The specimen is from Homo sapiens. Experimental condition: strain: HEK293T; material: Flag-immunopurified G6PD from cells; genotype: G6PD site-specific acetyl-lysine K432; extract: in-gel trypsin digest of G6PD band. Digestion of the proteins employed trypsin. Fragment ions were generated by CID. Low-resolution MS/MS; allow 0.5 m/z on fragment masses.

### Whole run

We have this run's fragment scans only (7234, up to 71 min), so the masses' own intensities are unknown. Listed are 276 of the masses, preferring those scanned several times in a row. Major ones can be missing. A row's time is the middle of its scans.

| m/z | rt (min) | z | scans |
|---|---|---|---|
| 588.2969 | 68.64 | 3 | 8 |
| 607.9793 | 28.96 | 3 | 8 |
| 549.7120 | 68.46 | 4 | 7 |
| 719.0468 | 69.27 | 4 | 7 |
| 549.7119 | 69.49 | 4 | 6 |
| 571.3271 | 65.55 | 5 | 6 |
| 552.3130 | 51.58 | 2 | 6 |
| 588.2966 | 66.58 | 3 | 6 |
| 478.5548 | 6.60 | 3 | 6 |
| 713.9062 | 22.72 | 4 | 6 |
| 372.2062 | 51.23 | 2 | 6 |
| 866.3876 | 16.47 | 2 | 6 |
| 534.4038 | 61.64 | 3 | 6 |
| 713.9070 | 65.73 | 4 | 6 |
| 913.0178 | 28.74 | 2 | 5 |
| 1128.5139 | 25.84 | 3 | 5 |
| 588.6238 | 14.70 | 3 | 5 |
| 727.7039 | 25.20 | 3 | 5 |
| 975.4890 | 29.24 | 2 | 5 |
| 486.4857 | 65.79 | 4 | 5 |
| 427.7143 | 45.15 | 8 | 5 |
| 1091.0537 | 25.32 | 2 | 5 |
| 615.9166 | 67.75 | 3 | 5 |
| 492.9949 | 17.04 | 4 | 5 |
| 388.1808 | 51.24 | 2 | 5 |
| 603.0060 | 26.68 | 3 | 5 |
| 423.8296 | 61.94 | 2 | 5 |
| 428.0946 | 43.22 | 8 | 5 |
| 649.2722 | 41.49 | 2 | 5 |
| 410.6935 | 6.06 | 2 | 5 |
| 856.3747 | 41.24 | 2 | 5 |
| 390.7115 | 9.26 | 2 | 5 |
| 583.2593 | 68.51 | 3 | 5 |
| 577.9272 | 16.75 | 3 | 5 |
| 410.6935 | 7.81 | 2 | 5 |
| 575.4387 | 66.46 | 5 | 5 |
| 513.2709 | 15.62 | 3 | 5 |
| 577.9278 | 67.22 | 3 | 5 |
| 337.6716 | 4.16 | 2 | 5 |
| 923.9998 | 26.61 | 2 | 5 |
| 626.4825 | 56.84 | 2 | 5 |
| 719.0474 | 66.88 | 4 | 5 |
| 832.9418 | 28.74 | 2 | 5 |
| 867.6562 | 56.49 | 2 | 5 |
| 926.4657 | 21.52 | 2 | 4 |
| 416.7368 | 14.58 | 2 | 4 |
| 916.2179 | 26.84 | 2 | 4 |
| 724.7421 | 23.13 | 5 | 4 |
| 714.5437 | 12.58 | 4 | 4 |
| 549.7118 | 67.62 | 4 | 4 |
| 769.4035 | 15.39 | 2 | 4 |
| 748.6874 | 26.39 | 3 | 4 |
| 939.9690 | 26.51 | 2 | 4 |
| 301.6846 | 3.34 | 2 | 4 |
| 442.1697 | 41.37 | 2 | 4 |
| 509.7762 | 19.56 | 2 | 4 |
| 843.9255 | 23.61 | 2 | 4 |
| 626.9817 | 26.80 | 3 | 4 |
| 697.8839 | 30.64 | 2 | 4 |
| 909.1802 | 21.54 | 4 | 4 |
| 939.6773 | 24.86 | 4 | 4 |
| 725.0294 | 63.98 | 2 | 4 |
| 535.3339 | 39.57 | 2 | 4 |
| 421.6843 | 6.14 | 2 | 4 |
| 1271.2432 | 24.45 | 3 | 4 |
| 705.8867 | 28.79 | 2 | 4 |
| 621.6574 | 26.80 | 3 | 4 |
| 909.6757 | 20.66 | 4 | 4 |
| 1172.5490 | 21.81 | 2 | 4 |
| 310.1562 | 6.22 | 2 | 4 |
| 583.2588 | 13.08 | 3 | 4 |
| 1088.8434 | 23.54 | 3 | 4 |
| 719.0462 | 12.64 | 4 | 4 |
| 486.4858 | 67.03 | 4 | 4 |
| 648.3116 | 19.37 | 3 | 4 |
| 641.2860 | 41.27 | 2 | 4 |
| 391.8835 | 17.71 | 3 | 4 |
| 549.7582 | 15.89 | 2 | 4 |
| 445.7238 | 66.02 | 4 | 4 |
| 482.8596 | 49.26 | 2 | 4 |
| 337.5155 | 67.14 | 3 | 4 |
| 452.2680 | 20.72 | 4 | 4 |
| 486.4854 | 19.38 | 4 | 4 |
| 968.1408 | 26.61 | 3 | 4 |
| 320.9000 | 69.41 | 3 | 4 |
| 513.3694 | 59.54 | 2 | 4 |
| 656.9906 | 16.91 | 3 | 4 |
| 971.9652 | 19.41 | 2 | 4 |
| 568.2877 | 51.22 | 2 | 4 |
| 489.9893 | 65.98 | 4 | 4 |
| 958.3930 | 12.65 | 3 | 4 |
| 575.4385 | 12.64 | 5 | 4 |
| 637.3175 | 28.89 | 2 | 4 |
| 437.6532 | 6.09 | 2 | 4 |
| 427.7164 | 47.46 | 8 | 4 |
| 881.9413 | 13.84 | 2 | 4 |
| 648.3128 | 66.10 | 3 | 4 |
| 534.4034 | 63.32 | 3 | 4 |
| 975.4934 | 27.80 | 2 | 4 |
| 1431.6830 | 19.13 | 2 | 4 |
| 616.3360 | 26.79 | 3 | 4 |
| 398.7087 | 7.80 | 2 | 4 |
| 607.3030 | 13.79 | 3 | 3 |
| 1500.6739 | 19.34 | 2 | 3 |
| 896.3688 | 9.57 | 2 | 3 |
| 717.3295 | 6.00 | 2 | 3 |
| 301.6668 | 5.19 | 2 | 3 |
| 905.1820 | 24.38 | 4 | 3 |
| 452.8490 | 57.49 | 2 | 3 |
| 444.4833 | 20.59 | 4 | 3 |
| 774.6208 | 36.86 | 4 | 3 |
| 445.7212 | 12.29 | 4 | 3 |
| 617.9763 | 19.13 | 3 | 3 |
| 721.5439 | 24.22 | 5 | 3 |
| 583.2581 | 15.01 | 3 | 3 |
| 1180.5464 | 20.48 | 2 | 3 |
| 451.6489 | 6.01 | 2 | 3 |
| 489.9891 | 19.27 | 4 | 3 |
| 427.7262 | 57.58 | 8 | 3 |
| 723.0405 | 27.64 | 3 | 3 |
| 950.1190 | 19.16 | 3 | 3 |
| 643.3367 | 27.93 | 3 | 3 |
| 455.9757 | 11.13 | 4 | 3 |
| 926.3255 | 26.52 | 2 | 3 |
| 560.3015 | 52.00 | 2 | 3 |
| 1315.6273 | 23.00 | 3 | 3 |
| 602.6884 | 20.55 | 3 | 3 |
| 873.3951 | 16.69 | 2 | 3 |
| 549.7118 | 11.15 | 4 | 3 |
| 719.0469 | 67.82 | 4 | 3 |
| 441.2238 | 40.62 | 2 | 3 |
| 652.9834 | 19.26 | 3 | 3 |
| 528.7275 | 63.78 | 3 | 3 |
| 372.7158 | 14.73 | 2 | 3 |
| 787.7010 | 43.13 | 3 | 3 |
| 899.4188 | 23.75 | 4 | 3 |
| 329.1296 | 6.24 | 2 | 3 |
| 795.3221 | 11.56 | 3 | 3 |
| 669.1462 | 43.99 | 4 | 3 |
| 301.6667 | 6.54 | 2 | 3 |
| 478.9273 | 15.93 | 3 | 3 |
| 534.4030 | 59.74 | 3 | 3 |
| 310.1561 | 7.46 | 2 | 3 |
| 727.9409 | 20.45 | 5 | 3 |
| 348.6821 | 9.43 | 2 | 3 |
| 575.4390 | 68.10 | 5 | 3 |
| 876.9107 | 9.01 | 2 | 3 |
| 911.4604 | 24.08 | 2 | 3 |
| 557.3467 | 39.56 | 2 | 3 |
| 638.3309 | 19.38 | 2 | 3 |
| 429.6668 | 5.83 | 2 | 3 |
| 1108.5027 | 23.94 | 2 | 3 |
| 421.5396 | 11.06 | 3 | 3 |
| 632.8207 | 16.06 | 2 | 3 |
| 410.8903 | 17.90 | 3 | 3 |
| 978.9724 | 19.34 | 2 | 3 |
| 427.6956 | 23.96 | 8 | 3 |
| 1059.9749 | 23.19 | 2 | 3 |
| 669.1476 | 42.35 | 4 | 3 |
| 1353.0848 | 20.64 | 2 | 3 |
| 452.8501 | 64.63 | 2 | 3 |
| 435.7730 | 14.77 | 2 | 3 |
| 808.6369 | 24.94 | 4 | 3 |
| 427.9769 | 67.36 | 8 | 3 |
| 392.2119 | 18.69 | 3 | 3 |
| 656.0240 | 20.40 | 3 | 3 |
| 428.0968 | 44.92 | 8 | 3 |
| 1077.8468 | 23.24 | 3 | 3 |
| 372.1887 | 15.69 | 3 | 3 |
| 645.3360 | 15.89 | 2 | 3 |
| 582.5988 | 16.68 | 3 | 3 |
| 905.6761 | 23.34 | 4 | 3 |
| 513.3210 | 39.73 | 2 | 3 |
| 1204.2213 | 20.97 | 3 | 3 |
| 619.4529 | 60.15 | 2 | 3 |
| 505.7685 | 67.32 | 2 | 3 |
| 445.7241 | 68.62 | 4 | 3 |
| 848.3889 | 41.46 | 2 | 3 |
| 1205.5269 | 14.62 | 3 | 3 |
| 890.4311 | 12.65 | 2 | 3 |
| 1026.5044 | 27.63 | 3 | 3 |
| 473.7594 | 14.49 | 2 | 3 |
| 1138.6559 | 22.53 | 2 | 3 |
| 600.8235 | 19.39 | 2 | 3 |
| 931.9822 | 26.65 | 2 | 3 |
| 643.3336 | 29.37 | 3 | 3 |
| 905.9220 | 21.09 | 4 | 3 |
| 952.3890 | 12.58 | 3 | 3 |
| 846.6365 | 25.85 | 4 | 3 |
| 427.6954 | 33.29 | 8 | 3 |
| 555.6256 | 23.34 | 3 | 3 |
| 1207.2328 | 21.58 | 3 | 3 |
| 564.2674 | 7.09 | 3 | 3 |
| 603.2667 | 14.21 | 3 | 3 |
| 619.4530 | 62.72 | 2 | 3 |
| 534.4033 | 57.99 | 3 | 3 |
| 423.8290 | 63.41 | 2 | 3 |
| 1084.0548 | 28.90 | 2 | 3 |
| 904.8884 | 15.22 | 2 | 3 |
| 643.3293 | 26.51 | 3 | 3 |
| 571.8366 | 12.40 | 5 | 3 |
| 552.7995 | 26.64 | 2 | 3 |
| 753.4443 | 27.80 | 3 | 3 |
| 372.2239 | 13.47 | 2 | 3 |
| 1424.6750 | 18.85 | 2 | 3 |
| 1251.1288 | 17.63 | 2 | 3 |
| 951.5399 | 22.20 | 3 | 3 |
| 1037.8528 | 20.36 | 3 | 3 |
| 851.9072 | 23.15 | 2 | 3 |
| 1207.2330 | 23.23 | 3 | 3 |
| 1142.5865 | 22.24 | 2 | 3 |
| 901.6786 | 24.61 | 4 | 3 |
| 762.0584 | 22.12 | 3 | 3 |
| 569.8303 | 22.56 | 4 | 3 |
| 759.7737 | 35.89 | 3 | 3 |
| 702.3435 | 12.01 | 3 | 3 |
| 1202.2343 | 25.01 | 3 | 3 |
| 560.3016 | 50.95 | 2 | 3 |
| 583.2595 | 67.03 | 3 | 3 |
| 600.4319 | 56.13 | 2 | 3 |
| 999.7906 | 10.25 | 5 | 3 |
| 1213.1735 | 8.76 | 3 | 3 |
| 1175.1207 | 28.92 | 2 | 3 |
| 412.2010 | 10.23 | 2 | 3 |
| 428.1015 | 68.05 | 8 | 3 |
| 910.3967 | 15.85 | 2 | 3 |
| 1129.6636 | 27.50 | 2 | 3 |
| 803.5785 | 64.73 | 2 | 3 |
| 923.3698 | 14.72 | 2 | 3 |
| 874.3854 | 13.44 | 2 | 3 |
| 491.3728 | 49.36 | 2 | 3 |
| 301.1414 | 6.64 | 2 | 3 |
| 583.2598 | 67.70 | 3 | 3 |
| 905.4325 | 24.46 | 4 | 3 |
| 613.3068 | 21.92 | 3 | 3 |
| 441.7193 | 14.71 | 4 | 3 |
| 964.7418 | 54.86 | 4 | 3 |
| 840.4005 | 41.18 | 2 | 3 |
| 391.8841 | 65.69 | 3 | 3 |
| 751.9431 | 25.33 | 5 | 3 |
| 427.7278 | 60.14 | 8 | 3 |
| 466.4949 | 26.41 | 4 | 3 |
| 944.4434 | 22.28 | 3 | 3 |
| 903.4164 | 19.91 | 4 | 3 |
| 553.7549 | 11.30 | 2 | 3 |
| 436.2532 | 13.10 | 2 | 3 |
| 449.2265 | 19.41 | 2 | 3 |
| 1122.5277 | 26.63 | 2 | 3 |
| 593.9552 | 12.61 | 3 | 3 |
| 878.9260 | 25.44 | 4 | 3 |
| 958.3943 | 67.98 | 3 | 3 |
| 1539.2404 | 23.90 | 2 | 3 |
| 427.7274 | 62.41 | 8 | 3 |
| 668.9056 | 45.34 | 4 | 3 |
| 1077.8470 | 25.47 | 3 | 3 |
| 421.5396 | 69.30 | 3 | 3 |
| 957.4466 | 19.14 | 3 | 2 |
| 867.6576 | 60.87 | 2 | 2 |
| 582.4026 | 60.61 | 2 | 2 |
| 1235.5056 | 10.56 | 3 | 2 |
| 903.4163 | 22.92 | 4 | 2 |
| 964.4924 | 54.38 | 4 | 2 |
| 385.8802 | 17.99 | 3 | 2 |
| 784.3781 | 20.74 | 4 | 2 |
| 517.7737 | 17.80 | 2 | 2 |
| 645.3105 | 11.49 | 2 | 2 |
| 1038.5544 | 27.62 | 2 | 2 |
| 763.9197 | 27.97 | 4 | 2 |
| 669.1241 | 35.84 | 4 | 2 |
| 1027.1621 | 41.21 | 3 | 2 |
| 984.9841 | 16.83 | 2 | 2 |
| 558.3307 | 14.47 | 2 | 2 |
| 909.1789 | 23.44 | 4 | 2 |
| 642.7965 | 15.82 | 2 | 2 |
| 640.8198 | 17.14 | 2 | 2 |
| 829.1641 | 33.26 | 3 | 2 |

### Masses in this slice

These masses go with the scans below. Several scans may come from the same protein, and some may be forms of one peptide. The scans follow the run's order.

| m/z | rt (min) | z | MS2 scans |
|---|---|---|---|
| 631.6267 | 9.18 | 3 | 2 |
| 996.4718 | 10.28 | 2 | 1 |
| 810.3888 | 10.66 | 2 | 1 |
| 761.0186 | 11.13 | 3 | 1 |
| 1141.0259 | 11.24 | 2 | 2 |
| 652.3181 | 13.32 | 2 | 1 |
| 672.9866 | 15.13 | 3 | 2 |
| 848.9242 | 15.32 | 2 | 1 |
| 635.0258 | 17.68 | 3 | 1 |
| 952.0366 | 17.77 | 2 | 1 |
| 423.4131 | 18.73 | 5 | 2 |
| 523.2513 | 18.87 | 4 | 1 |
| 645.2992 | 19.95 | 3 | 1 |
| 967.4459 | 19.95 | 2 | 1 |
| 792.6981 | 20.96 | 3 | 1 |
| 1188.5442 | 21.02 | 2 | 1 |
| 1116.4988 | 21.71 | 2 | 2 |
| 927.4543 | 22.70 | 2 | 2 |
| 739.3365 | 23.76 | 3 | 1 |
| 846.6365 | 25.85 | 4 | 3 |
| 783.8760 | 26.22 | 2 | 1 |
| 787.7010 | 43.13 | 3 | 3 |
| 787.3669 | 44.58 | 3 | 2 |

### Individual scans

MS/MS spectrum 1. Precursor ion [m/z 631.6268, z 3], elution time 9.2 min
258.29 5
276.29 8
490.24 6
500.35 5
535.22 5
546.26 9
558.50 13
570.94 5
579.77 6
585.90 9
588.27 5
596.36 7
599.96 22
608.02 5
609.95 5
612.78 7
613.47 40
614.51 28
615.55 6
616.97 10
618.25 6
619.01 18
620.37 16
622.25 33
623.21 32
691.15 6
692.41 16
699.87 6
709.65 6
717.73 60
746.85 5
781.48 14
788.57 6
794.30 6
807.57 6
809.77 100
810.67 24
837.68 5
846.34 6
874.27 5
Ranked matches:
  AMEKPASTNSDDVRDEK (prob. 45%)
Protein: Glucose-6-phosphate 1-dehydrogenase (G6PD, P11413), if the peptide is right
Labelled peaks: 809.77 [b15++], 717.73 [y13++], 781.48 [y14++], 276.29 [y2]

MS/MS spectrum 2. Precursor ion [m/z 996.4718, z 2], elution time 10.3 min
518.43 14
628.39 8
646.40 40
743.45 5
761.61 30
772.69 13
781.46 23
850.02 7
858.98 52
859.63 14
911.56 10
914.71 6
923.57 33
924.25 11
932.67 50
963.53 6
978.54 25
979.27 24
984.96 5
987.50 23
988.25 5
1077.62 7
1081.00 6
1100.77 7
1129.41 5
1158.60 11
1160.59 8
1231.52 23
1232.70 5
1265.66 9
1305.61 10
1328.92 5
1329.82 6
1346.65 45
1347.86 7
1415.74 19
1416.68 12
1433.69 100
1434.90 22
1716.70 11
Ranked matches:
  VAMEKPASTNSDDVRDEK (prob. 99%)
Protein: Glucose-6-phosphate 1-dehydrogenase (G6PD, P11413)
Labelled peaks: 1433.69 [y13], 858.98 [b16++], 1346.65 [b13], 646.40 [y5], 923.57 [b17++], 761.61 [y6], 987.50 [prec-H2O++], 1231.52 [b12], 781.46 [y14++], 1415.74 [y13-H2O], 772.69 [y14-H2O++], 1416.68 [y13-H2O isotope], 1716.70 [b16], 911.56 [y16++], 1265.66 [y11], 1160.59 [y10-H2O], 628.39 [a6 or y5-H2O], 1077.62 [y9], 850.02 [b16-H2O++], 963.53 [y8], 1329.82 [b13-NH3], 1232.70 [b12 isotope], 743.45 [y6-H2O]

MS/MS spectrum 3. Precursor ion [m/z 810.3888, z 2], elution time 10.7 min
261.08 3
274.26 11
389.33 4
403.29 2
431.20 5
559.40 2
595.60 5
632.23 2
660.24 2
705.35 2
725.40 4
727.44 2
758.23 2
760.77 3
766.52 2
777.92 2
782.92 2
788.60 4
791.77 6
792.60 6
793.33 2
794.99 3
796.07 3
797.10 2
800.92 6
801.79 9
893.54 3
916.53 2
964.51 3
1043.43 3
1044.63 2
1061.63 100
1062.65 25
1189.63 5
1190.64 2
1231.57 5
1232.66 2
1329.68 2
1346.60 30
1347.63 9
Compared with scan 2, the neutral mass is about 372.17 Da lighter. Shared peaks include that scan's b12 and b13. Shifted by that mass, divided by the ion's charge: that scan's y6 to 389.33 (y3 here), y9 to 705.35 (y6 here), y11 to 893.54 (y8 here), y13 to 1061.63 (y10 here), y14++ to 595.60 (y11++ here).
Ranked matches:
  VAMEKPASTNSDDVR (prob. 99%)
Protein: Glucose-6-phosphate 1-dehydrogenase (G6PD, P11413)
Labelled peaks: 1061.63 [y10], 1346.60 [b13], 1062.65 [y10 isotope], 274.26 [y2 or a3], 1347.63 [b13 isotope], 801.79 [prec-H2O++], 431.20 [b4], 595.60 [y11++], 1231.57 [b12], 1189.63 [y11], 725.40 [y13++], 788.60 [y7-H2O], 389.33 [y3], 893.54 [y8], 964.51 [y9], 1043.43 [y10-H2O], 559.40 [b5], 1190.64 [y11 isotope], 705.35 [y6], 727.44 [b7], 1232.66 [b12 isotope], 1329.68 [b13-NH3]

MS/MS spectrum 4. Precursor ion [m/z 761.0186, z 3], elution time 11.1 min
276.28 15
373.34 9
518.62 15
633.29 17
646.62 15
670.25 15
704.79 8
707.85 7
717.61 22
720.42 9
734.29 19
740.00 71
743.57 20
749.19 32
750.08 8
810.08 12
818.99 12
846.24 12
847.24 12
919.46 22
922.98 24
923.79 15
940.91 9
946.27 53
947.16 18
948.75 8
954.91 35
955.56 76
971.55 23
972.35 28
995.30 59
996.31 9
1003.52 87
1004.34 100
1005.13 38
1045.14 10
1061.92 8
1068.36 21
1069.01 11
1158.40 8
Ranked matches:
  C[+57.0215]LVAM[+15.9949]EKPASTNSDDVRDEK (prob. 99%)
Protein: Glucose-6-phosphate 1-dehydrogenase (G6PD, P11413)
Labelled peaks: 1004.34 [y18++], 1003.52 [b18++], 946.27 [b17++], 954.91 [y17++], 717.61 [y13++], 919.46 [y16++], 1068.36 [b19++], 633.29 [y11++], 670.25 [y18+++], 276.28 [y2], 846.24 [y15++], 373.34 [b3], 720.42 [b6], 707.85 [y19+++]

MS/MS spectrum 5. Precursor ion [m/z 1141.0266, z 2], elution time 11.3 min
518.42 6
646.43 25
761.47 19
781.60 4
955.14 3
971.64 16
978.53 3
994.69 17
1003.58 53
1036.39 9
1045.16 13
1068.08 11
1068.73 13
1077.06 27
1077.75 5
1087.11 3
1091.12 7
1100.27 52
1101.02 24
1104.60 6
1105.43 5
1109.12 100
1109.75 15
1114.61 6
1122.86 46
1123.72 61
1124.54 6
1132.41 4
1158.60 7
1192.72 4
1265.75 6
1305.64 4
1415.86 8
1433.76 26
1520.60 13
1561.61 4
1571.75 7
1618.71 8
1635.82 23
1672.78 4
The same neutral mass as scan 4, in a different charge state and at about the same time. Recurring here: scan 4's b18++, b19++ and y17++.
Ranked matches:
  C[+57.0215]LVAM[+15.9949]EKPASTNSDDVRDEK (prob. 90%)
Protein: Glucose-6-phosphate 1-dehydrogenase (G6PD, P11413)
Labelled peaks: 1003.58 [b18++], 1433.76 [y13], 646.43 [y5], 1635.82 [b15], 761.47 [y6], 994.69 [b18-H2O++], 1068.08 [b19++], 1618.71 [b15-NH3], 1265.75 [y11], 1077.75 [y9], 781.60 [y14++], 1672.78 [y15-H2O], 955.14 [y17++]

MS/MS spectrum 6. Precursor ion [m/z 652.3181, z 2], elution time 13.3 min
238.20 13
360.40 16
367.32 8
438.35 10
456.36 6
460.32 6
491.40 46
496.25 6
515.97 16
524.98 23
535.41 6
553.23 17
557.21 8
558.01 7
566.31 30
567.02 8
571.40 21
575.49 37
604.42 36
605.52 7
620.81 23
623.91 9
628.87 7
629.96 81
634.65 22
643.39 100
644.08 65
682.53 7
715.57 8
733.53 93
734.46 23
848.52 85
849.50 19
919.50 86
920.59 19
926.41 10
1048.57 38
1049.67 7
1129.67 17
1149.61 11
Ranked matches:
  GPTEADELMK[+57.0215]R (prob. 70%)
Protein: Glucose-6-phosphate 1-dehydrogenase (G6PD, P11413), if the peptide is right
Labelled peaks: 643.39 [prec-H2O++], 733.53 [y5], 919.50 [y7], 848.52 [y6], 491.40 [y3], 1048.57 [y8], 575.49 [y9++], 604.42 [y4], 524.98 [y8++], 734.46 [y5 isotope], 571.40 [b6], 920.59 [y7 isotope], 849.50 [y6 isotope], 553.23 [b6-H2O], 1129.67 [b10], 360.40 [y2], 515.97 [y8-H2O++], 238.20 [b3-H2O], 1149.61 [y9], 438.35 [b5-H2O], 926.41 [b9-H2O], 623.91 [y10++], 715.57 [y5-H2O], 682.53 [b7-H2O], 1049.67 [y8 isotope], 605.52 [y4 isotope], 460.32 [y7++], 456.36 [b5]

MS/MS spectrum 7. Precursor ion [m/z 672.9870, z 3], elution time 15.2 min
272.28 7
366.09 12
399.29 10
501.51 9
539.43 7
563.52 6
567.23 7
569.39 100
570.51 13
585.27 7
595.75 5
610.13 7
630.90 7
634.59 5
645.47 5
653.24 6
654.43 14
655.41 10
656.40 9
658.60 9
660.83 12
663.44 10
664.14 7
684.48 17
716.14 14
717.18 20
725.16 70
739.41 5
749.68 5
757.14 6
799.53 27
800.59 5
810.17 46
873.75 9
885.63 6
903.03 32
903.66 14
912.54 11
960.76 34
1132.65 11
Ranked matches:
  PDGEGEATKGYLDDPTVPR (prob. 99%)
Protein: Glucose-6-phosphate 1-dehydrogenase (G6PD, P11413)
Labelled peaks: 569.39 [y5], 725.16 [b14++], 810.17 [y15++], 960.76 [y18++], 903.03 [y17++], 799.53 [y7], 717.18 [y13++], 684.48 [y6], 716.14 [b14-H2O++], 570.51 [y5 isotope], 912.54 [y8], 1132.65 [y10], 399.29 [b4], 873.75 [b17++], 658.60 [b13-H2O++], 585.27 [b6], 272.28 [y2], 630.90 [y11++], 610.13 [b12++], 885.63 [b9], 800.59 [y7 isotope], 739.41 [b8-H2O]

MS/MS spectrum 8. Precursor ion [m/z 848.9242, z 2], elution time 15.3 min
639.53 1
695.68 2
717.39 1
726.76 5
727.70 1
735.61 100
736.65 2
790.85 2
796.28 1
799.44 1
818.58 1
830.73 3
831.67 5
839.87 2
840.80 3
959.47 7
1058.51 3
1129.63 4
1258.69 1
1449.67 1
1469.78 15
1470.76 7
Ranked matches:
  VQPNEAVYTK[+57.0215]MMTK (prob. 35%)
  VQPNEAVYTKMM[+57.0215]TK (prob. 20%)
  VQPNEAVYTKM[+57.0215]MTK (prob. 20%)
The fragments leave the site open.
Protein: Glucose-6-phosphate 1-dehydrogenase (G6PD, P11413), if the peptide is right
Labelled peaks (first sequence): 735.61 [y12++], 1469.78 [y12], 959.47 [y7], 1470.76 [y12 isotope], 1129.63 [y9], 840.80 [prec-NH3++], 1058.51 [y8], 839.87 [prec-H2O++], 1449.67 [b12]

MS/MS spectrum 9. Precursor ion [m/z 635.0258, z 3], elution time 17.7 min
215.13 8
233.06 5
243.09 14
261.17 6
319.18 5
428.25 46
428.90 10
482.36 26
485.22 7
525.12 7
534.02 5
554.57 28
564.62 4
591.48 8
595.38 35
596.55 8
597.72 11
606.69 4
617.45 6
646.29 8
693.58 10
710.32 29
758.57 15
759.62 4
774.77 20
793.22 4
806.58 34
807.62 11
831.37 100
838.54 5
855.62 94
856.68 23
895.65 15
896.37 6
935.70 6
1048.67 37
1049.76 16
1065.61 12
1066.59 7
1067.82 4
Ranked matches:
  IELEKPKPIPYIYGSR (prob. 99%)
Protein: Glucose-6-phosphate 1-dehydrogenase (G6PD, P11413)
Labelled peaks: 831.37 [y14++], 855.62 [y7], 428.25 [y7++], 1048.67 [b9], 595.38 [y5], 710.32 [b6 or y12++], 554.57 [y14+++], 482.36 [y4], 856.68 [y7 isotope], 774.77 [y13++], 1049.76 [b9 isotope], 758.57 [y6], 895.65 [y15++], 243.09 [b2], 1065.61 [y9], 597.72 [y10++ or y15+++], 596.55 [y5 isotope], 215.13 [a2], 1066.59 [y9 isotope], 485.22 [b4], 935.70 [b8], 319.18 [y3], 838.54 [b7], 564.62 [b10-H2O++], 759.62 [y6 isotope], 793.22 [b13++]

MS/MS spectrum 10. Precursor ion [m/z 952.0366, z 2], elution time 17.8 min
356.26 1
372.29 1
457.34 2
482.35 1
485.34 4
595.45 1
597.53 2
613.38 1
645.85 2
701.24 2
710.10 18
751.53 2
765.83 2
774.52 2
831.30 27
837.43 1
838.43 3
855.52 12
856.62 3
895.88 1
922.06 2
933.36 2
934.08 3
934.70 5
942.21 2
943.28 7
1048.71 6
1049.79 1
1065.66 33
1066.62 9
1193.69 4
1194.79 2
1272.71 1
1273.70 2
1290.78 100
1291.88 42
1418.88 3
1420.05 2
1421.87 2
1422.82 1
The same neutral mass as scan 9, in a different charge state and at about the same time. Shared peaks include that scan's b4, b9, y7, y9 and y14++.
Ranked matches:
  IELEKPKPIPYIYGSR (prob. 99%)
Protein: Glucose-6-phosphate 1-dehydrogenase (G6PD, P11413)
Labelled peaks: 1290.78 [y11], 1291.88 [y11 isotope], 1065.66 [y9], 831.30 [y14++], 710.10 [y12++], 855.52 [y7], 1066.62 [y9 isotope], 943.28 [prec-H2O++], 1048.71 [b9], 1193.69 [y10], 485.34 [b4], 856.62 [y7 isotope], 1418.88 [y12], 1421.87 [b12], 1273.70 [y11-NH3], 1420.05 [y12 isotope], 1194.79 [y10 isotope], 1049.79 [b9 isotope], 356.26 [b3], 1422.82 [b12 isotope], 613.38 [b5]

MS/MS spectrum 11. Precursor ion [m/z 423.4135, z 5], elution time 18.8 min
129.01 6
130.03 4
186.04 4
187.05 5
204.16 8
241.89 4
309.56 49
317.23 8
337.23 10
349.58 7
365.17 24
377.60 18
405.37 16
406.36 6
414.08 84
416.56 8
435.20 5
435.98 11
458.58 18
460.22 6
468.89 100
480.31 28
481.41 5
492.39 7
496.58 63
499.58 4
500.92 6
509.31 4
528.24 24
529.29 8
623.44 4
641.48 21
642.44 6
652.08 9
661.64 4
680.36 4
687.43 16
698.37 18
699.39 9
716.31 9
Ranked matches:
  LQFHDVAGDIFHQQC[+71.0371]KR (prob. 70%)
Protein: Glucose-6-phosphate 1-dehydrogenase (G6PD, P11413), if the peptide is right
Labelled peaks: 377.60 [y8+++], 458.58 [y11+++], 687.43 [y11++], 435.98 [y6++], 716.31 [y5-NH3], 652.08 [y10++], 492.39 [b9++], 460.22 [y3-NH3]

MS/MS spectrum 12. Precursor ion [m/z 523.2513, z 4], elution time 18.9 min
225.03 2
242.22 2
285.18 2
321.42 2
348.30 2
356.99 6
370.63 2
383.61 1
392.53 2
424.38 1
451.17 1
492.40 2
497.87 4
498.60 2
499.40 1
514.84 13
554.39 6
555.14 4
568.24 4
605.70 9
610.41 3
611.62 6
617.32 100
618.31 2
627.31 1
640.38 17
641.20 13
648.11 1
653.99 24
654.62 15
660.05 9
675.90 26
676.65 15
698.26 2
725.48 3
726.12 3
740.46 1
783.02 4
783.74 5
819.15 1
Ranked matches:
  LQFHDVAGDIFHQQC[+47.9847]KR (prob. 85%)
Protein: Glucose-6-phosphate 1-dehydrogenase (G6PD, P11413)
Labelled peaks: 617.32 [y15+++], 675.90 [y11++], 653.99 [y16-H2O+++ or y16-NH3+++], 640.38 [y10++], 660.05 [y16+++], 554.39 [y8++], 783.02 [y13++], 725.48 [y12++], 492.40 [b9++], 242.22 [b2]

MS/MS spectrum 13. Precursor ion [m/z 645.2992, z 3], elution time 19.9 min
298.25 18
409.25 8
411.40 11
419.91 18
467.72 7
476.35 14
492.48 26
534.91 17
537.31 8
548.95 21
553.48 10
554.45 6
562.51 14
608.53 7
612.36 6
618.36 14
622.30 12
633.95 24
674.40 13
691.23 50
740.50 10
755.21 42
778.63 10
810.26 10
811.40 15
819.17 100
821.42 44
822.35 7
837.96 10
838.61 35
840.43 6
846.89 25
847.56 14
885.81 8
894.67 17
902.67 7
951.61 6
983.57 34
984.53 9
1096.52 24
Compared with scan 12, this peptide measures about 156.10 Da lighter. Recurring here: scan 12's b9++. Moved by the same mass, divided by the ion's charge: scan 12's y8++ to 476.35 (y7++ here), y10++ to 562.51 (y9++ here).
Ranked matches:
  LQFHDVAGDIFHQQC[+47.9847]K (prob. 90%)
Protein: Glucose-6-phosphate 1-dehydrogenase (G6PD, P11413)
Labelled peaks: 819.17 [b14++], 691.23 [y5], 821.42 [y6-NH3], 755.21 [b13++], 838.61 [y6], 983.57 [b9], 492.48 [b9++], 846.89 [y14++], 1096.52 [b10], 548.95 [b10++], 298.25 [y2], 419.91 [y6++], 894.67 [b15++], 811.40 [b7], 476.35 [y7++], 562.51 [y9++], 622.30 [b11++], 553.48 [y9-H2O++], 740.50 [b6], 837.96 [y14-H2O++], 984.53 [b9 isotope], 537.31 [y4-NH3], 409.25 [y3-NH3], 822.35 [y6-NH3 isotope], 951.61 [y7]

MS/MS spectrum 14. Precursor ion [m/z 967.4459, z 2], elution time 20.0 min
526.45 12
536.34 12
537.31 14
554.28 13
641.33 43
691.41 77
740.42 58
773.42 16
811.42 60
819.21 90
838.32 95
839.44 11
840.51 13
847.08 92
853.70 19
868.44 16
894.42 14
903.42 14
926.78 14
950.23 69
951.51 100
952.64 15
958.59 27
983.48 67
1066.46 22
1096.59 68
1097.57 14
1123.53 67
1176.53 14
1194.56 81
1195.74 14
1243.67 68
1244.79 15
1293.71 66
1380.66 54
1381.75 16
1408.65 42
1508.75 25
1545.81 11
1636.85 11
The same neutral mass as scan 13, in a different charge state and at about the same time. The peaks in common include that scan's b9, b10, b14++, b15++, y5, y6, y7 and y14++.
Ranked matches:
  LQFHDVAGDIFHQQC[+47.9847]K (prob. 90%)
Protein: Glucose-6-phosphate 1-dehydrogenase (G6PD, P11413)
Labelled peaks: 951.51 [y7], 838.32 [y6], 847.08 [y14++], 819.21 [b14++], 1194.56 [y10], 691.41 [y5], 1243.67 [b11], 1096.59 [b10], 1123.53 [y9], 983.48 [b9], 1293.71 [y11], 811.42 [b7], 740.42 [b6], 1380.66 [b12], 641.33 [b5], 1408.65 [y12], 958.59 [prec-H2O++], 1508.75 [b13], 1066.46 [y8], 773.42 [y13++], 868.44 [b8], 1381.75 [b12 isotope], 952.64 [y7 isotope], 1244.79 [b11 isotope], 1097.57 [b10 isotope], 1176.53 [y10-H2O], 894.42 [b15++], 1195.74 [y10 isotope], 537.31 [y4-NH3], 554.28 [y4], 840.51 [a8], 526.45 [b4], 536.34 [y4-H2O], 839.44 [y6 isotope], 1636.85 [b14], 1545.81 [y13]

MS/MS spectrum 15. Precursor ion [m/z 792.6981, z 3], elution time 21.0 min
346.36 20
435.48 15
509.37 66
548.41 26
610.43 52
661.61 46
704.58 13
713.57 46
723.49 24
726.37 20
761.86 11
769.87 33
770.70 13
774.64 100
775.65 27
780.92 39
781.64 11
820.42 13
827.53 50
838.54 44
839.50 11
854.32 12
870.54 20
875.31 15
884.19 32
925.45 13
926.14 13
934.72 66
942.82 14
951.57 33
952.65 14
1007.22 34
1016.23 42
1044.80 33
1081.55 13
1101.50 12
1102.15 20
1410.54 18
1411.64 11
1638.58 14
Ranked matches:
  KPGM[+31.9898]FFNPEESELDLTYGNR (prob. 80%)
Protein: Glucose-6-phosphate 1-dehydrogenase (G6PD, P11413), if the peptide is right
Labelled peaks: 509.37 [y4], 934.72 [b16++], 610.43 [y5], 827.53 [b14++], 713.57 [y12++ or b12++], 838.54 [y7], 1016.23 [b17++], 1007.22 [b17-H2O++], 769.87 [b13++], 1044.80 [b18++], 951.57 [y8 or b8], 884.19 [b15++], 723.49 [y6], 346.36 [y3], 704.58 [b12-H2O++ or y12-H2O++], 820.42 [y7-H2O], 925.45 [b16-H2O++], 1101.50 [b19++], 761.86 [y13++], 839.50 [y7 isotope]

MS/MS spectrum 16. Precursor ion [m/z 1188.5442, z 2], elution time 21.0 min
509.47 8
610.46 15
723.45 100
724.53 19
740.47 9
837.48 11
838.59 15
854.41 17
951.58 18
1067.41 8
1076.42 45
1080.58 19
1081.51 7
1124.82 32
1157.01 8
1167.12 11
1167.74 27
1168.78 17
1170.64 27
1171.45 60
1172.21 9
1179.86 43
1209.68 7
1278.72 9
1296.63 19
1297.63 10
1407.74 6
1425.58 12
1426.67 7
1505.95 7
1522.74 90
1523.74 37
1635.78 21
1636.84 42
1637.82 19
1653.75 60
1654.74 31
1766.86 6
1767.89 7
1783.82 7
Ranked matches:
  KP[+15.9949]GM[+15.9949]FFNPEESELDLTYGNR (prob. 70%)
Protein: Glucose-6-phosphate 1-dehydrogenase (G6PD, P11413), if the peptide is right
Labelled peaks: 723.45 [y6], 1522.74 [y13], 1653.75 [b14], 1179.86 [prec-H2O++], 1636.84 [y14], 1523.74 [y13 isotope], 1124.82 [y19++], 1654.74 [b14 isotope], 1167.74 [y10], 1635.78 [b14-H2O], 1637.82 [y14 isotope], 1296.63 [y11 or b11], 724.53 [y6 isotope], 1080.58 [b9 or y9], 951.58 [y8 or b8], 854.41 [b7], 1168.78 [y10 isotope], 838.59 [y7], 610.46 [y5], 1425.58 [b12 or y12], 837.48 [b7-NH3], 1278.72 [y11-H2O or b11-H2O], 740.47 [b6], 509.47 [y4], 1783.82 [y15], 1209.68 [b10]

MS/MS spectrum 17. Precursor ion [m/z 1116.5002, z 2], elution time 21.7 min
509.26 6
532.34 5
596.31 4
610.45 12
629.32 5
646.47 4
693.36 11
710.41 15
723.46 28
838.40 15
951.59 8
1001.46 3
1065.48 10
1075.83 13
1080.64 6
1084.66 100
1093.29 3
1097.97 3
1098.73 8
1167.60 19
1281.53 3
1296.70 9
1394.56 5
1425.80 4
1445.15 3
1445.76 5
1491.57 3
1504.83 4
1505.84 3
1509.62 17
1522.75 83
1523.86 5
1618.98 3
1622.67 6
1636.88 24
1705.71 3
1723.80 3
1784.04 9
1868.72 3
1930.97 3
Ranked matches:
  P[+15.9949]GMFFNPEESELDLTYGNR (prob. 55%)
  PGM[+15.9949]FFNPEESELDLTYGNR (prob. 40%)
The fragments leave the site open.
Protein: Glucose-6-phosphate 1-dehydrogenase (G6PD, P11413)
Labelled peaks (first sequence): 1522.75 [y13], 723.46 [y6], 1636.88 [y14], 1167.60 [y10], 1509.62 [b13], 710.41 [b6], 838.40 [y7], 610.45 [y5], 693.36 [b6-NH3], 1065.48 [b9], 1296.70 [y11], 1784.04 [y15], 951.59 [y8], 1080.64 [y9], 1622.67 [b14], 509.26 [y4], 1394.56 [b12], 1523.86 [y13 isotope], 1425.80 [y12], 596.31 [b5], 1504.83 [y13-H2O], 1930.97 [y16], 1868.72 [b16-H2O], 1705.71 [b15-H2O], 1281.53 [b11], 1618.98 [y14-H2O], 1491.57 [b13-H2O], 1723.80 [b15]

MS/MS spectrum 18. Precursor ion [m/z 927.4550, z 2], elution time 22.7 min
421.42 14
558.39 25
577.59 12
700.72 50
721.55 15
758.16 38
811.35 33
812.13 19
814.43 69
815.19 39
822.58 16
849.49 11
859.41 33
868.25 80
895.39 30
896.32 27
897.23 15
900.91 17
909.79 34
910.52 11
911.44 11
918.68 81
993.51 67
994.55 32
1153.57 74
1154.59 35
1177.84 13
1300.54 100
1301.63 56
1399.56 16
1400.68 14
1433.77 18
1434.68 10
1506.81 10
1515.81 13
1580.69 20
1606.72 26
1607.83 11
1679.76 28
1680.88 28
Ranked matches:
  LILDVFC[+57.0215]GSQM[+15.9949]H[+15.9949]FVR (prob. 70%)
Protein: Glucose-6-phosphate 1-dehydrogenase (G6PD, P11413), if the peptide is right
Labelled peaks: 1300.54 [y10], 918.68 [prec-H2O++], 1153.57 [y9], 814.43 [y13++], 993.51 [y8], 1301.63 [y10 isotope], 700.72 [y11++], 758.16 [y12++], 1154.59 [y9 isotope], 994.55 [y8 isotope], 1679.76 [b14], 1680.88 [b14 isotope], 1580.69 [b13], 1433.77 [b12], 1399.56 [y11], 721.55 [y5], 1400.68 [y11 isotope], 421.42 [y3], 577.59 [y9++], 849.49 [y6], 1434.68 [b12 isotope]

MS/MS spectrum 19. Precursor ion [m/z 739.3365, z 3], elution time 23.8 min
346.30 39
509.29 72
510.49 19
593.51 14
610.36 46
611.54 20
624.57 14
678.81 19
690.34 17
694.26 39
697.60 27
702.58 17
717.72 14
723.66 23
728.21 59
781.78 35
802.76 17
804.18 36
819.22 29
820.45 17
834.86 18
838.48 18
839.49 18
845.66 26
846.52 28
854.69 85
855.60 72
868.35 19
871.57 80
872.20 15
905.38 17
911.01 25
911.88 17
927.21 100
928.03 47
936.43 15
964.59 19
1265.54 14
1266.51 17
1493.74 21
Ranked matches:
  PGMFFNPEESELDLTYGNR (prob. 90%)
Protein: Glucose-6-phosphate 1-dehydrogenase (G6PD, P11413)
Labelled peaks: 927.21 [b16-H2O++], 854.69 [b15++], 509.29 [y4], 610.36 [y5], 694.26 [b6], 346.30 [y3], 804.18 [b14++], 819.22 [y14++], 845.66 [b15-H2O++], 1493.74 [b13], 611.54 [y5 isotope], 964.59 [b17++], 838.48 [y7], 624.57 [b11-H2O++], 1265.54 [b11]

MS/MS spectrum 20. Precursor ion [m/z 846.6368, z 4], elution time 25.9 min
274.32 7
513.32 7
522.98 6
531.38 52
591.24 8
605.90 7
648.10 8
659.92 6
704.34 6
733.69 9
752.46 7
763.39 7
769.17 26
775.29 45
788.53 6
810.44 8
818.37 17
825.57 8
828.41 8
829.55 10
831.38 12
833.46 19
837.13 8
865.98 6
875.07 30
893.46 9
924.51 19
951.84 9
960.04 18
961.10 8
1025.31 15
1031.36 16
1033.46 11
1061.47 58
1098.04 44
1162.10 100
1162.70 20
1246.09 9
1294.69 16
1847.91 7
Ranked matches: unassigned

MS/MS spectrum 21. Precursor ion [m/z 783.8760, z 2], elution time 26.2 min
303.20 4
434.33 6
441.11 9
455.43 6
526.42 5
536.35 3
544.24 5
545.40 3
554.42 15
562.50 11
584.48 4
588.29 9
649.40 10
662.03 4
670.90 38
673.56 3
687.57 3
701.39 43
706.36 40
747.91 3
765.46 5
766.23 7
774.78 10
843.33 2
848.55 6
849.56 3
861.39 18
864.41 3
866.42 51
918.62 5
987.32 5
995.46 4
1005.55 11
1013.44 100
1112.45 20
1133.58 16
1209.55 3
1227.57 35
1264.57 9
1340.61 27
Ranked matches:
  LILDVFC[+57.0215]GSQMHF (prob. 99%)
Protein: Glucose-6-phosphate 1-dehydrogenase (G6PD, P11413)
Labelled peaks: 1013.44 [y8], 866.42 [y7], 701.39 [b6], 706.36 [y6], 670.90 [y11++], 1227.57 [y10], 1340.61 [y11], 1112.45 [y9], 861.39 [b7], 1133.58 [b10], 554.42 [b5], 1005.55 [b9], 562.50 [y4], 774.78 [prec-H2O++], 649.40 [y5], 1264.57 [b11], 848.55 [y7-H2O], 455.43 [b4], 434.33 [y3], 544.24 [y4-H2O], 526.42 [a5], 918.62 [b8], 303.20 [y2], 995.46 [y8-H2O], 662.03 [y11-H2O++], 849.56 [y7-H2O isotope], 673.56 [a6], 1209.55 [y10-H2O], 536.35 [b5-H2O], 843.33 [b7-H2O]

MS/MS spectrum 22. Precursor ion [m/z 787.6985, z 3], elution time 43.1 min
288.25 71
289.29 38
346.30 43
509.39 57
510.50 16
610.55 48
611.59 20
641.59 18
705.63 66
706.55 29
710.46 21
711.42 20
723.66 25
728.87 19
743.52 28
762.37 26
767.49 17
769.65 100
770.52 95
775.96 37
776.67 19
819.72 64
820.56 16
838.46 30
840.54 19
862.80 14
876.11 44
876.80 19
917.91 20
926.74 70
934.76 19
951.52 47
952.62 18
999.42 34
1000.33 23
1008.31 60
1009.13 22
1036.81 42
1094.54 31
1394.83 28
Ranked matches:
  KPGMFFN[+0.9840]P[+15.9949]EESELDLTYGNR (prob. 30%)
  KP[+15.9949]GMFFN[+0.9840]PEESELDLTYGNR (prob. 20%)
  KPGM[+15.9949]FFN[+0.9840]PEESELDLTYGNR (prob. 15%)
  KPGM[+15.9949]FFNPEESELDLTYGNR isolated at M+1 (prob. 5%)
Protein: Glucose-6-phosphate 1-dehydrogenase (G6PD, P11413), if the peptide is right
Labelled peaks (first sequence): 926.74 [b16++], 1008.31 [b17++], 509.39 [y4], 610.55 [y5], 951.52 [y8], 346.30 [y3], 1036.81 [b18++], 838.46 [y7], 762.37 [b13++], 723.66 [y6], 611.59 [y5 isotope], 876.80 [b15++], 641.59 [b11++], 952.62 [y8 isotope], 510.50 [y4 isotope]

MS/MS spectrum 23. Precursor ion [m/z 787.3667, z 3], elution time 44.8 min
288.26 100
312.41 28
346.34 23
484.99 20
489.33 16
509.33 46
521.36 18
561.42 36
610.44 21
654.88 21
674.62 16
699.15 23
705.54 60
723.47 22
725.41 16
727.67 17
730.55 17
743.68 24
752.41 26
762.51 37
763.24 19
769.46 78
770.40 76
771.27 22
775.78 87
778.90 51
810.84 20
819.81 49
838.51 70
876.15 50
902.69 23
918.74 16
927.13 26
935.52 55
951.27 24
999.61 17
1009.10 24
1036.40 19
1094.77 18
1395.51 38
Ranked matches:
  KP[+15.9949]GMFFNPEESELDLTYGNR (prob. 35%)
  KPGM[+15.9949]FFNPEESELDLTYGNR (prob. 30%)
  KPGMFFNP[+15.9949]EESELDLTYGNR (prob. 20%)
The fragments leave the site open.
Protein: Glucose-6-phosphate 1-dehydrogenase (G6PD, P11413)
Labelled peaks (first sequence): 838.51 [y7 or b7], 705.54 [b12++], 935.52 [b8], 876.15 [b15++], 819.81 [b14++], 509.33 [y4], 346.34 [y3], 723.47 [y6], 610.44 [y5], 1036.40 [b18++]

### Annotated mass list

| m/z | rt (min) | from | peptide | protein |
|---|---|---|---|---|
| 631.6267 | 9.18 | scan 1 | AMEKPASTNSDDVRDEK (only a guess) | G6PD, if the peptide is right |
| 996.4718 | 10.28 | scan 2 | VAMEKPASTNSDDVRDEK | G6PD |
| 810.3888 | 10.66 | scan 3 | VAMEKPASTNSDDVR | G6PD |
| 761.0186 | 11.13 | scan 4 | C[+57.0215]LVAM[+15.9949]EKPASTNSDDVRDEK | G6PD |
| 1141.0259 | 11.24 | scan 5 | C[+57.0215]LVAM[+15.9949]EKPASTNSDDVRDEK | G6PD |
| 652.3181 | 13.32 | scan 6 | GPTEADELMK[+57.0215]R (uncertain) | G6PD, if the peptide is right |
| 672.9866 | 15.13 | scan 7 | PDGEGEATKGYLDDPTVPR | G6PD |
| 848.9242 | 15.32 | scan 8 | VQPNEAVYTK[+57.0215]MMTK (only a guess) | G6PD, if the peptide is right |
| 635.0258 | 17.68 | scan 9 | IELEKPKPIPYIYGSR | G6PD |
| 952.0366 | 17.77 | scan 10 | IELEKPKPIPYIYGSR | G6PD |
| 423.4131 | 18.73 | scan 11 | LQFHDVAGDIFHQQC[+71.0371]KR (uncertain) | G6PD, if the peptide is right |
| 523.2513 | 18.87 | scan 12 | LQFHDVAGDIFHQQC[+47.9847]KR | G6PD |
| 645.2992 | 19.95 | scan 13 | LQFHDVAGDIFHQQC[+47.9847]K | G6PD |
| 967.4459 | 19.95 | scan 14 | LQFHDVAGDIFHQQC[+47.9847]K | G6PD |
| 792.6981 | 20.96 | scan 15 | KPGM[+31.9898]FFNPEESELDLTYGNR (uncertain) | G6PD, if the peptide is right |
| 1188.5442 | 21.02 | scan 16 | KP[+15.9949]GM[+15.9949]FFNPEESELDLTYGNR (uncertain) | G6PD, if the peptide is right |
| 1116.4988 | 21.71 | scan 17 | P[+15.9949]GMFFNPEESELDLTYGNR (site uncertain) | G6PD |
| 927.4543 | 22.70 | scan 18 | LILDVFC[+57.0215]GSQM[+15.9949]H[+15.9949]FVR (uncertain) | G6PD, if the peptide is right |
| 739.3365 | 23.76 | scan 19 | PGMFFNPEESELDLTYGNR | G6PD |
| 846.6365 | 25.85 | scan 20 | no label | - |
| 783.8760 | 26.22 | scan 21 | LILDVFC[+57.0215]GSQMHF | G6PD |
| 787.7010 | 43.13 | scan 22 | KPGMFFN[+0.9840]P[+15.9949]EESELDLTYGNR (only a guess) | G6PD, if the peptide is right |
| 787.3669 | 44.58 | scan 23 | KP[+15.9949]GMFFNPEESELDLTYGNR (site uncertain) | G6PD |

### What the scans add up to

- Scans 2, 3, 4, 5, 7, 9, 10, 12, 13, 14, 17, 19, 21 and 23: 10 peptides of Glucose-6-phosphate 1-dehydrogenase (G6PD, P11413). These scans cover residues 269-288, 312-330, 371-387, 408-427, 440-452 and 472-487 of its 515 residues. Scans 1, 6, 8, 11, 15, 16, 18 and 22 may belong here too.